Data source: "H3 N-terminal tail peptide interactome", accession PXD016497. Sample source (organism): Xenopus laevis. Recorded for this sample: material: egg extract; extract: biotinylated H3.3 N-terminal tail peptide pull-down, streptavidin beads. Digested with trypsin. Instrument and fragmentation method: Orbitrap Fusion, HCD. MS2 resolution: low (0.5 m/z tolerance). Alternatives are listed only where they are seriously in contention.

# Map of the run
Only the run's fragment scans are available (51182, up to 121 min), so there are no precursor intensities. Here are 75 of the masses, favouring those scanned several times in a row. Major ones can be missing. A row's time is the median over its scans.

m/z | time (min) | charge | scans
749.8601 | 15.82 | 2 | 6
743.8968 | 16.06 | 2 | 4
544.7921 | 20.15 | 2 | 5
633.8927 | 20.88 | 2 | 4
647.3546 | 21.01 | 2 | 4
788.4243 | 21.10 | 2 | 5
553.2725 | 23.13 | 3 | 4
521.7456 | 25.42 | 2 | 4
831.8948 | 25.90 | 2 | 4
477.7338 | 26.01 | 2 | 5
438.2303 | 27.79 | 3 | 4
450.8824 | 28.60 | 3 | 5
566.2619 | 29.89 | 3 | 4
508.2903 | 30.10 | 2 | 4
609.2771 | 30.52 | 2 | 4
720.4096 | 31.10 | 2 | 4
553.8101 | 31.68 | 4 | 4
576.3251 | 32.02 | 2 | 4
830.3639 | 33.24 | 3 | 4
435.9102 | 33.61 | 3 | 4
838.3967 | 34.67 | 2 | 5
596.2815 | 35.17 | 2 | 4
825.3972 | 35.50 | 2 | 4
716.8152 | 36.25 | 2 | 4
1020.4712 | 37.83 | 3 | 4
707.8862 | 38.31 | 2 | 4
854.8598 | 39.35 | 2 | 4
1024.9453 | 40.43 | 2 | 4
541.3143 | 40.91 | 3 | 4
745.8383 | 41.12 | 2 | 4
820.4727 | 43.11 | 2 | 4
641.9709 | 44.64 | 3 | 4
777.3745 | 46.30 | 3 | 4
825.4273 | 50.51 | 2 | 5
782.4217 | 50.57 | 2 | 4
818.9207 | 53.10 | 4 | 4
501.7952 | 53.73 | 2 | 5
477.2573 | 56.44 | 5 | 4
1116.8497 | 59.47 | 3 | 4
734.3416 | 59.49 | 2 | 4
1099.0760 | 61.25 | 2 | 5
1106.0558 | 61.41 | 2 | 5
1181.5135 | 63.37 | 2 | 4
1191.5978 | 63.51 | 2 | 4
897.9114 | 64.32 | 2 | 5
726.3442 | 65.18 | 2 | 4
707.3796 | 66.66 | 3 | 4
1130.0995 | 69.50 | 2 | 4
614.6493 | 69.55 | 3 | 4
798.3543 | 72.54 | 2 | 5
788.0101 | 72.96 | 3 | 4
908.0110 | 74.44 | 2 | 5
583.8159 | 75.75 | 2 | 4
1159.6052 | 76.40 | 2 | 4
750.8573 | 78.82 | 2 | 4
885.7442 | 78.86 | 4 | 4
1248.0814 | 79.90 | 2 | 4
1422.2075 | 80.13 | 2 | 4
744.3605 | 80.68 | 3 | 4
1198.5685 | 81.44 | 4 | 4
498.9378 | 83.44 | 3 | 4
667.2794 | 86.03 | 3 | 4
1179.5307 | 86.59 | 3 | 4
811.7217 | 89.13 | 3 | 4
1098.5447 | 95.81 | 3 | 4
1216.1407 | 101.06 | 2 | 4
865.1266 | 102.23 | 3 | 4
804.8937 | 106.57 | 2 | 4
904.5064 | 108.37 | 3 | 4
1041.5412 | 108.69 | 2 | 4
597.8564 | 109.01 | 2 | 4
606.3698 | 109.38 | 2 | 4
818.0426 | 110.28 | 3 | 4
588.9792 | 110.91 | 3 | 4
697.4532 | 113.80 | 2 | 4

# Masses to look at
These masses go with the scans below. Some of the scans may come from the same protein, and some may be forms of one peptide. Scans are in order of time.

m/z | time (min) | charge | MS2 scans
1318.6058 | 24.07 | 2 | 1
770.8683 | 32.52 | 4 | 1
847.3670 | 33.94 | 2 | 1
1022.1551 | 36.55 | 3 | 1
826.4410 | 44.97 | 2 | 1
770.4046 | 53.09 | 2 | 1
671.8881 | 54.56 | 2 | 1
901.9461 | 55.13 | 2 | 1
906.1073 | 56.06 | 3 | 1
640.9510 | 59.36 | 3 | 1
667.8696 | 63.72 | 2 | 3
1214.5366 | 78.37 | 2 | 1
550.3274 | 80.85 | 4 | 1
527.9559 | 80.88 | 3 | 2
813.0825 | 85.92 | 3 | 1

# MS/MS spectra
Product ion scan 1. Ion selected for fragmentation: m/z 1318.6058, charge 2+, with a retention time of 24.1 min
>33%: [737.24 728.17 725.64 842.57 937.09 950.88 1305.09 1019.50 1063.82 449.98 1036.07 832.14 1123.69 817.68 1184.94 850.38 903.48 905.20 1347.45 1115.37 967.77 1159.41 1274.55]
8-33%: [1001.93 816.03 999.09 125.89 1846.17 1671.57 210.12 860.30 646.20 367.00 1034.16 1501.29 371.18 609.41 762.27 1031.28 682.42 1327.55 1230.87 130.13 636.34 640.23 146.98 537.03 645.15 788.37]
Best candidate: no confident match

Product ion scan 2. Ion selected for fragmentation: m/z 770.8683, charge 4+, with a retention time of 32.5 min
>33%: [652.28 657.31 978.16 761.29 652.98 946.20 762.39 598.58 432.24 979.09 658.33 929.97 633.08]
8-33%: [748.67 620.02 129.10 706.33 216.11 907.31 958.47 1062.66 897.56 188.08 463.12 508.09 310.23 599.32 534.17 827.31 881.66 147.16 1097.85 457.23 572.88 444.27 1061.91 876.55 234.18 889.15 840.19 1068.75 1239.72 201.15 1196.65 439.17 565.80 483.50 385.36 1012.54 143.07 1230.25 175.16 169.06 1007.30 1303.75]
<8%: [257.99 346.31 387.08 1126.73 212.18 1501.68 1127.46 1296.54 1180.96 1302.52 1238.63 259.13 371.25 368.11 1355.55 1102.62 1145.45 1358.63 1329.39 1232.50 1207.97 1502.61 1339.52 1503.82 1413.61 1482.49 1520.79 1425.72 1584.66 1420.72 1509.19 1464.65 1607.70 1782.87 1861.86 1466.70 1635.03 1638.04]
Best candidate: NTASQKEQAPAPPNNTEPHQLNDYLM[+15.9949]R
How sure: probable
Fragment ions:
175.16 → y1
188.08 → a2
216.11 → b2
346.31 → a4
444.27 → b8++
598.58 → y4
620.02 → y15+++
827.31 → y6
958.47 → b9
978.16 → y16++
1007.30 → b19++
1061.91 → y18++ or b20-H2O++
1068.75 → y8
1097.85 → y19++
1126.73 → b11
1127.46 → b21++
1413.61 → y11-H2O

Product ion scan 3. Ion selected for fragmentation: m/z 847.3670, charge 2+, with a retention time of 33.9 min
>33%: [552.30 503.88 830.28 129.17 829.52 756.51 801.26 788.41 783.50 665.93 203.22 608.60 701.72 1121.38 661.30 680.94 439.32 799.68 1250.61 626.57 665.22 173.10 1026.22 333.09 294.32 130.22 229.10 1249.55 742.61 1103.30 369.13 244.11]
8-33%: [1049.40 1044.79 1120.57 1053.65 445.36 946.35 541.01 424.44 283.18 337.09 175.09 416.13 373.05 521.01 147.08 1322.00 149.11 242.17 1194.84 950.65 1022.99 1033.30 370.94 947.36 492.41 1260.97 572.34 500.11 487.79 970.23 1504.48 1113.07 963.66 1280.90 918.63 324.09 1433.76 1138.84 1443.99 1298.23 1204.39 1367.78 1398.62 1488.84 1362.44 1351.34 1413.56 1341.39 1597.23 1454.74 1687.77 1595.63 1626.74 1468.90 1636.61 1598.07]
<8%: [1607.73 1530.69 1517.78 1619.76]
Best candidate: SDLQESSTGSEYDFK picked at isotope +1
How sure: secure
Fragment ions:
129.17 → y1-H2O
147.08 → y1
175.09 → a2
203.22 → b2
294.32 → y2
572.34 → y4
788.41 → y6
946.35 → y8
1120.57 → y10
1249.55 → y11

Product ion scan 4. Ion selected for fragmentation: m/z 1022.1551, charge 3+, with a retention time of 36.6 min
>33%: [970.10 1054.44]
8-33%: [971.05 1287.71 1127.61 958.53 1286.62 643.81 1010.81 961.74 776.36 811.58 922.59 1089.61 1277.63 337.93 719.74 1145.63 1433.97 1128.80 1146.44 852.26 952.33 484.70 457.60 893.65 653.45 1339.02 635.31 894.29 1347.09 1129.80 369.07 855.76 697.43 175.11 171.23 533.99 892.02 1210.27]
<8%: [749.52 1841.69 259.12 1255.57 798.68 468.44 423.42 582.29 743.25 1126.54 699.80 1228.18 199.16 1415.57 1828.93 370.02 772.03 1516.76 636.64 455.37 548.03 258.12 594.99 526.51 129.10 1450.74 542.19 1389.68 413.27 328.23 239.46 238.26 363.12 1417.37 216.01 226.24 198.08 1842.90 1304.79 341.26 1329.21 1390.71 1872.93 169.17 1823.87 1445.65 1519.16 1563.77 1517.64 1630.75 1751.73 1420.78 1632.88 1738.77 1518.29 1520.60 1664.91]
Compared with scan 2, the neutral mass is about 16.00 Da lighter. Recurring here: that scan's b2, b9, b11, b21++ and y1. Shifted by that mass, divided by the ion's charge: scan 2's y4 to 582.29, y6 to 811.58, y16++ to 970.10, y19++ to 1089.61.
Best candidate: NTASQKEQAPAPPNNTEPHQLNDYLMR
How sure: secure
Fragment ions:
175.11 → y1
198.08 → b2-H2O
199.16 → b2-NH3
216.01 → b2
259.12 → a3
582.29 → y4
643.81 → y10++
697.43 → y5
811.58 → y6
958.53 → b9
970.10 → y16++
1054.44 → y18++
1089.61 → y19++
1126.54 → b11
1127.61 → b21++
1286.62 → y10
1389.68 → y24++
1415.57 → y11
1445.65 → b26++
1516.76 → y12
1517.64 → y12 13C
1630.75 → y13
1632.88 → b16-NH3
1823.87 → y15-H2O

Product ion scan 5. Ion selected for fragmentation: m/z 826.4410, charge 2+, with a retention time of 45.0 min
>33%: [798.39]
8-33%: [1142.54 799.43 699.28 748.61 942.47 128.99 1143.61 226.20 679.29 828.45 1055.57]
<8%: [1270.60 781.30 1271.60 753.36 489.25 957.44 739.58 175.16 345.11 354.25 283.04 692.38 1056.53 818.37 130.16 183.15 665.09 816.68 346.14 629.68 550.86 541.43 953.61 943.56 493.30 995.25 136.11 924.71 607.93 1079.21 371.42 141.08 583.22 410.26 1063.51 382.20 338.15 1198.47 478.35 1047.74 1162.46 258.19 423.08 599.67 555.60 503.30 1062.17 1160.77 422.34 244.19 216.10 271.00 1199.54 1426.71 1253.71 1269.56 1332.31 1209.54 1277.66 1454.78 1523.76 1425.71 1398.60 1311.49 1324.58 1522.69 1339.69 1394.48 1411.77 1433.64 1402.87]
Best candidate: VGPQQSINEPLGSGLR
How sure: secure
Fragment ions:
128.99 → a2
175.16 → y1
226.20 → a3
345.11 → y3
354.25 → a4
382.20 → b4
489.25 → y5
493.30 → b5-NH3
692.38 → b7-H2O
699.28 → y7
748.61 → y14++
828.45 → y8
942.47 → y9
943.56 → y9 13C
1055.57 → y10
1056.53 → y10 13C
1142.54 → y11
1143.61 → y11 13C
1253.71 → y12-NH3
1270.60 → y12
1271.60 → y12 13C

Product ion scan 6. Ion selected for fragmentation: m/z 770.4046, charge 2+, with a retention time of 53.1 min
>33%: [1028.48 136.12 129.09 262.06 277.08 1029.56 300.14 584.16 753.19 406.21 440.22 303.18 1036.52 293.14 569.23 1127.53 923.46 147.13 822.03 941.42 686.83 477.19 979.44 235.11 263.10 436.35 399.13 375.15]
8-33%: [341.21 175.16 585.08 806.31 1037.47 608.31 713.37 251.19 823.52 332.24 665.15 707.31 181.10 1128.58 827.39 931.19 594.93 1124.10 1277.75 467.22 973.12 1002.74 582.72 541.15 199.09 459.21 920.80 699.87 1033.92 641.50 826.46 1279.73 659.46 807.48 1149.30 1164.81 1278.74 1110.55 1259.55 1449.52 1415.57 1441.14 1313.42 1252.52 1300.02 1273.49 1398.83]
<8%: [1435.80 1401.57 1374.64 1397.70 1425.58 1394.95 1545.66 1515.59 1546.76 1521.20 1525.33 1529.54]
Best candidate: IGELVSDIEPSQPR
How sure: probable
Fragment ions:
175.16 → y1
300.14 → b3
584.16 → y5
585.08 → y5 13C
713.37 → y6
826.46 → y7
827.39 → b8
941.42 → y8
1028.48 → y9
1029.56 → y9 13C
1110.55 → y10-NH3
1127.53 → y10
1128.58 → y10 13C

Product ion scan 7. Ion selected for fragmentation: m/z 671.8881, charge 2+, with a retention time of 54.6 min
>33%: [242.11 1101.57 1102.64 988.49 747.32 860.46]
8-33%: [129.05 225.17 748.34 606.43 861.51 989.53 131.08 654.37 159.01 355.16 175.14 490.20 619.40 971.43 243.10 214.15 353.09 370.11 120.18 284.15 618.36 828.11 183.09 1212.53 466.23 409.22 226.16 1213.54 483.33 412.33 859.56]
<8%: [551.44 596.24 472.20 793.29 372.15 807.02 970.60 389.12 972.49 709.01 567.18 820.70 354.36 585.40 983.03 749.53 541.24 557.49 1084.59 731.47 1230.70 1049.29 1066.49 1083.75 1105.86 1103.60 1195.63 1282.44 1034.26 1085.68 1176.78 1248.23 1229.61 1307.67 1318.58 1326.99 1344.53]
Best candidate: IQLQIQETLTR
How sure: secure
Fragment ions:
175.14 → y1
214.15 → a2
225.17 → b2-NH3
242.11 → b2
355.16 → b3
372.15 → y3-NH3
389.12 → y3
466.23 → b4-NH3
472.20 → y4-H2O
483.33 → b4
490.20 → y4
551.44 → y9++
596.24 → b5
606.43 → y10-H2O++
619.40 → y5
747.32 → y6
748.34 → y6 13C
860.46 → y7
861.51 → y7 13C
970.60 → y8-H2O
971.43 → y8-NH3
972.49 → y8-NH3 13C
988.49 → y8
989.53 → y8 13C
1084.59 → y9-NH3
1085.68 → y9-NH3 13C
1101.57 → y9
1102.64 → y9 13C
1212.53 → y10-NH3
1213.54 → y10-NH3 13C
1229.61 → y10

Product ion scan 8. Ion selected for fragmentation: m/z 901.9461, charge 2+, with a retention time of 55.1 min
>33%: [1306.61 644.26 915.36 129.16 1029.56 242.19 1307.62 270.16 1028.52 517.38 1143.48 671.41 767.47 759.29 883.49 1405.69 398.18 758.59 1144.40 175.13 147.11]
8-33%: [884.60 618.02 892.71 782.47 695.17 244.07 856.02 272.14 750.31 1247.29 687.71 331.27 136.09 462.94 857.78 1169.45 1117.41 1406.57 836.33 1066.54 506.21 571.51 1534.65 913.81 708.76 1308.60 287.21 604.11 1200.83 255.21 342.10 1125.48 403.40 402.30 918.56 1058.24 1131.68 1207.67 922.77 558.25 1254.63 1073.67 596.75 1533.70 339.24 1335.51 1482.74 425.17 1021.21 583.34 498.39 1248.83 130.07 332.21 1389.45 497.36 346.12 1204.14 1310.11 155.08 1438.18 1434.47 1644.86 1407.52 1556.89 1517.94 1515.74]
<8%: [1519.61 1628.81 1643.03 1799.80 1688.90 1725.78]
Best candidate: GVIQVYDLGVDGHGMSR
How sure: secure
Fragment ions:
129.16 → a2
136.09 → imm Y
175.13 → y1
242.19 → a3
270.16 → b3
398.18 → b4
497.36 → b5
644.26 → y6
759.29 → y7
767.47 → y14++
892.71 → precursor-H2O++
915.36 → y9
1028.52 → y10
1125.48 → y11-H2O
1143.48 → y11
1144.40 → y11 13C
1306.61 → y12
1307.62 → y12 13C
1405.69 → y13
1406.57 → y13 13C
1533.70 → y14

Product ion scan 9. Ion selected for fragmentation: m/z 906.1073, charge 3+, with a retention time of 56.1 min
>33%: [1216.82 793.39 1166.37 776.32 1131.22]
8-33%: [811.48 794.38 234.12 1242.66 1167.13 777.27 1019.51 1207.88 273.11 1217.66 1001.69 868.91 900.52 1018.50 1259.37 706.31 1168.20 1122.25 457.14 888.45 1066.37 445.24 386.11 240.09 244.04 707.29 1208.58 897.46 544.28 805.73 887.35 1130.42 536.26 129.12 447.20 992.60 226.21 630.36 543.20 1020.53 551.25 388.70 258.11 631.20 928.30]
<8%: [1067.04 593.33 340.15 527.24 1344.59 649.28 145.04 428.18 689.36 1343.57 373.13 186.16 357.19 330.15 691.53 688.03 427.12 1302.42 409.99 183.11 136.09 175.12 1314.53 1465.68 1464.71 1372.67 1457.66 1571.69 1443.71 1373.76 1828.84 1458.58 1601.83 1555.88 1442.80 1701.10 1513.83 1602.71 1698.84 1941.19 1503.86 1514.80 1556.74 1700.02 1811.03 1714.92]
Best candidate: [+42.0106]-ASGQAEEFRPVELGGQELPKSDDSK
How sure: secure
Fragment ions:
129.12 → y1-H2O
175.12 → y3++
183.11 → b2-H2O
234.12 → y2
240.09 → b3-H2O
258.11 → b3
340.15 → y6++
386.11 → b4
388.70 → y7++
445.24 → y8++
447.20 → y4-NH3
457.14 → b5
551.25 → y5
776.32 → y7
777.27 → y7 13C
928.30 → y17++
992.60 → y18-H2O++
1001.69 → y18++
1018.50 → y9
1019.51 → b19++
1066.37 → y19++
1130.42 → y20++
1166.37 → y21++
1302.42 → y24++
1343.57 → b12
1513.83 → b14
1514.80 → b14 13C
1601.83 → y15
1602.71 → y15 13C

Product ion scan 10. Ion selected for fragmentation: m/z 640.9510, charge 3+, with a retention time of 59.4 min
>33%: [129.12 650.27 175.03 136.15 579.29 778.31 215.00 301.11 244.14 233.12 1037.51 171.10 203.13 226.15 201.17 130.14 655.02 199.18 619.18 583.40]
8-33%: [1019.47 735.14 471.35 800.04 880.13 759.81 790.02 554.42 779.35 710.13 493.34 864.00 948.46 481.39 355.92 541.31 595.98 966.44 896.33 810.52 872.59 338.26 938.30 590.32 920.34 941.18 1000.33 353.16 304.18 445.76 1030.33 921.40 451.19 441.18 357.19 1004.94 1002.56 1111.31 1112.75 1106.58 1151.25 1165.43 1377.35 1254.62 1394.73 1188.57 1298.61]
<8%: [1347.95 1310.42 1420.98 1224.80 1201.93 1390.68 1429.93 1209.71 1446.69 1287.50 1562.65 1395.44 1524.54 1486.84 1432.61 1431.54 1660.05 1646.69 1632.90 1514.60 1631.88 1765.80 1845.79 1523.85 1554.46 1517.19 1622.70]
Best candidate: NGEPEEDMAGLQAFQER
How sure: secure
Fragment ions:
175.03 → y1
301.11 → b3
304.18 → y2
579.29 → y4
650.27 → y5
778.31 → y6
779.35 → y6 13C
948.46 → y8
1019.47 → y9
1030.33 → b10
1394.73 → y12

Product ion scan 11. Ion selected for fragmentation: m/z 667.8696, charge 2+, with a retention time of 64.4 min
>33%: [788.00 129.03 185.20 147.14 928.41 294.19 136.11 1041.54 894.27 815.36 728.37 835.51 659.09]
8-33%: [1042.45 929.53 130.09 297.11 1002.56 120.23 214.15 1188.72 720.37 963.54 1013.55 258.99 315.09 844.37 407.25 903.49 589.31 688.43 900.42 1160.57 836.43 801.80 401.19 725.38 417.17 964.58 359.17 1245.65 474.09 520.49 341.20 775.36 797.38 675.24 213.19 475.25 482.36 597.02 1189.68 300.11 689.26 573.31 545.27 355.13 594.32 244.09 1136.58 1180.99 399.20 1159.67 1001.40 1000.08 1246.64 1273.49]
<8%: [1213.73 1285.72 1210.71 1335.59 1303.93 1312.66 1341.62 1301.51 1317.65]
Best candidate: REDIVDSILFK
How sure: secure
Fragment ions:
120.23 → imm F
129.03 → a1
147.14 → y1
294.19 → y2
401.19 → b3
407.25 → y3
520.49 → y4
659.09 → precursor-H2O++
728.37 → b6
797.38 → b7-H2O
815.36 → b7
928.41 → b8
929.53 → b8 13C
1013.55 → a9
1041.54 → b9
1042.45 → b9 13C
1188.72 → b10
1189.68 → b10 13C

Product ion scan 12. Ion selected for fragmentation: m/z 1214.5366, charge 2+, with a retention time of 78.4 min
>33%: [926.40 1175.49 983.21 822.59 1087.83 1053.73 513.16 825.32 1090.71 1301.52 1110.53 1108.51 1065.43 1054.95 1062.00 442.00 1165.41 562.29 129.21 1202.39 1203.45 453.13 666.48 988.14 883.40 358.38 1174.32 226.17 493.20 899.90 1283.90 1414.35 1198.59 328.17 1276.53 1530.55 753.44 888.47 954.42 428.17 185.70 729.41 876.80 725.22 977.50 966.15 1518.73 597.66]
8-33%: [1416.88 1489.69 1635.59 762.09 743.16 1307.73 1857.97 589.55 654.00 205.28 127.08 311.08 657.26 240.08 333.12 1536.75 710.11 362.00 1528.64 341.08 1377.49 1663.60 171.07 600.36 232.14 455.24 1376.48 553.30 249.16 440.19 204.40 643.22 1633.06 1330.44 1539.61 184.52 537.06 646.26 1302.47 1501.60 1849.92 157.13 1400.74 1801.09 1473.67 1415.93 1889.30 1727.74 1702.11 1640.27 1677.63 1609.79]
Best candidate: ENPTEEAQNLVEFTDEEGYGR picked at isotope +1
How sure: secure
Fragment ions:
157.13 → y1-H2O
232.14 → y2
341.08 → b3
442.00 → b4
553.30 → b5-H2O
710.11 → y6
825.32 → y7
926.40 → y8
1202.39 → y10
1203.45 → y10 13C
1301.52 → y11
1302.47 → y11 13C
1414.35 → y12
1473.67 → a13
1501.60 → b13
1528.64 → y13
1727.74 → y15

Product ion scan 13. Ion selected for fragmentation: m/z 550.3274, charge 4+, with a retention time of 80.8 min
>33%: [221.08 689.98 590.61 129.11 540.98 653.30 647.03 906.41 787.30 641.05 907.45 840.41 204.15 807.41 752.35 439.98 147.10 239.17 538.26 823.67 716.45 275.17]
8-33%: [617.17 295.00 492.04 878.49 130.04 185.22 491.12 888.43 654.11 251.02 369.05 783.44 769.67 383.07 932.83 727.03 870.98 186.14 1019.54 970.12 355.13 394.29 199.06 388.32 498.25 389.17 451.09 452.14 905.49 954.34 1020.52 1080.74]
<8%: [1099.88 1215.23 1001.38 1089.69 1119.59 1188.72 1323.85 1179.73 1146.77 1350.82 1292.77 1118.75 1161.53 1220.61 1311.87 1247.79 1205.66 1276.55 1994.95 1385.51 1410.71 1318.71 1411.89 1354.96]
Best candidate: MFLRGDSVIVVLRNPLLAGK
How sure: secure
Fragment ions:
129.11 → y1-H2O
147.10 → y1
204.15 → y2
251.02 → a2 or y5++
275.17 → y3
388.32 → y4
394.29 → y11+++
540.98 → y10++
590.61 → y11++
641.05 → y18+++
647.03 → y12++
689.98 → y19+++
807.41 → b7
878.49 → a8
888.43 → b8-H2O
906.41 → b8
1001.38 → b9-H2O
1019.54 → b9
1020.52 → b9 13C
1080.74 → y10
1118.75 → b10
1179.73 → y11
1292.77 → y12

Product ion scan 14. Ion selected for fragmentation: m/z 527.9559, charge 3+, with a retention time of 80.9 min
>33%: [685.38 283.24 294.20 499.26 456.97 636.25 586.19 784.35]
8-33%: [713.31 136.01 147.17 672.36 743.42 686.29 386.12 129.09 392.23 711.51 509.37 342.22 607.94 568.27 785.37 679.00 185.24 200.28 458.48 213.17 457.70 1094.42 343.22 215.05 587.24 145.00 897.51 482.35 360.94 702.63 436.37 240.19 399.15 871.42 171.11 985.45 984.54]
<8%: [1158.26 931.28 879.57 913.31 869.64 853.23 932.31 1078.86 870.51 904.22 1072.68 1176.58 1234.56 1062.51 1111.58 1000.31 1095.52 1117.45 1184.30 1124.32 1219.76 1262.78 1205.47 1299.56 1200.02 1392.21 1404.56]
Best candidate: KQELVDALVEYFK
How sure: secure
Fragment ions:
129.09 → b2++ or y1-H2O
136.01 → imm Y
147.17 → y1
294.20 → y2
386.12 → b3
499.26 → b4
568.27 → y4-H2O
586.19 → y4
587.24 → y4 13C
636.25 → b11-H2O++ or b11-NH3++
685.38 → y5
686.29 → y5 13C
713.31 → b6
784.35 → b7
785.37 → b7 13C
897.51 → b8
984.54 → y8

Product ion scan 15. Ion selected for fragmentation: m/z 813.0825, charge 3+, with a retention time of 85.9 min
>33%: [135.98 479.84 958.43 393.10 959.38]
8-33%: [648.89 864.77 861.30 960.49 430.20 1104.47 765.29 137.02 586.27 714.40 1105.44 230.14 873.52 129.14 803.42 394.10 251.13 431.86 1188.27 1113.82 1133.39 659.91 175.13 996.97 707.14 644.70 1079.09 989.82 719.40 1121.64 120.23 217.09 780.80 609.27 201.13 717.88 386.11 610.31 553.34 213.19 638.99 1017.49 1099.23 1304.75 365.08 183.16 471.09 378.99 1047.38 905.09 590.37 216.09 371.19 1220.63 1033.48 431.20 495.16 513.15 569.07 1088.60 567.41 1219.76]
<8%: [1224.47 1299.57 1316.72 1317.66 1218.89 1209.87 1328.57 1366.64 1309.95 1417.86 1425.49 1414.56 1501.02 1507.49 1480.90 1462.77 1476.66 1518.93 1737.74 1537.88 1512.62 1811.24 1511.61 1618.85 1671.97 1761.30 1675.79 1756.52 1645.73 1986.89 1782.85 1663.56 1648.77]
Best candidate: IGSLAEEFKELVYPPGYNPEGK
How sure: probable
Fragment ions:
120.23 → imm F
129.14 → y1-H2O
135.98 → imm Y
230.14 → a3
371.19 → b4
430.20 → y4
479.84 → y9++
609.27 → b11++
707.14 → y6
861.30 → y8
958.43 → y9
959.38 → y9 13C
1104.47 → b10
1121.64 → y10
1220.63 → y11
1299.57 → b12-NH3
1316.72 → b12
1317.66 → b12 13C
1462.77 → y13
1737.74 → y15

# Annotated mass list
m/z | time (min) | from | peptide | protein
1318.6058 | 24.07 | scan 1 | unknown | -
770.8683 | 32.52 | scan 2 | NTASQKEQAPAPPNNTEPHQLNDYLM[+15.9949]R | tprg1.L
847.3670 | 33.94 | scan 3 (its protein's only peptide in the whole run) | SDLQESSTGSEYDFK picked at isotope +1 | tubgcp6.L (rests on one peptide)
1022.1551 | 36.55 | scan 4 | NTASQKEQAPAPPNNTEPHQLNDYLMR | tprg1.L
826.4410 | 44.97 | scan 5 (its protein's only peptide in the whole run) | VGPQQSINEPLGSGLR | rab2b.L (rests on one peptide)
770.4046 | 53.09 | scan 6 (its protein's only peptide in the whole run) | IGELVSDIEPSQPR | tubgcp6.L (rests on one peptide)
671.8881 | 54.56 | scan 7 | IQLQIQETLTR | nup155.L
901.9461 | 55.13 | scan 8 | GVIQVYDLGVDGHGMSR | nup155.L
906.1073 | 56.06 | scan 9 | [+42.0106]-ASGQAEEFRPVELGGQELPKSDDSK | tprg1.L
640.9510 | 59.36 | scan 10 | NGEPEEDMAGLQAFQER | nup155.L
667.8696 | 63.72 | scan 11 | REDIVDSILFK | atxn2.S
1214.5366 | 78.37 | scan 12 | ENPTEEAQNLVEFTDEEGYGR picked at isotope +1 | sf3a3.S
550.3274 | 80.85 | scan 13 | MFLRGDSVIVVLRNPLLAGK | Small nuclear ribonucleoprotein Sm D2 (A0A974C6S9)
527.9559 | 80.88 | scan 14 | KQELVDALVEYFK | xrcc6.L
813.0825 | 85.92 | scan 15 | IGSLAEEFKELVYPPGYNPEGK | xrcc6.L

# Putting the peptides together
- Scans 2, 4 and 9: 2 peptides of MGC68514 protein (tprg1.L, Q6P416). These scans cover residues 2-53 of its 264 residues.
- Scans 3 and 6: 2 peptides of Gamma-tubulin complex component 6 (tubgcp6.L, A0A8J0UR45). These scans cover residues 1055-1069 and 1249-1262 of its 1796 residues.
- Scans 7, 8 and 10: 3 peptides of Nuclear pore complex protein Nup155 (nup155.L, Q7ZWL0). These scans cover residues 292-308, 949-965 and 1150-1160 of its 1388 residues.
- Scans 14 and 15: 2 peptides of DNA helicase (xrcc6.L, Q6AZR6). These scans cover residues 516-537 and 597-609 of its 611 residues.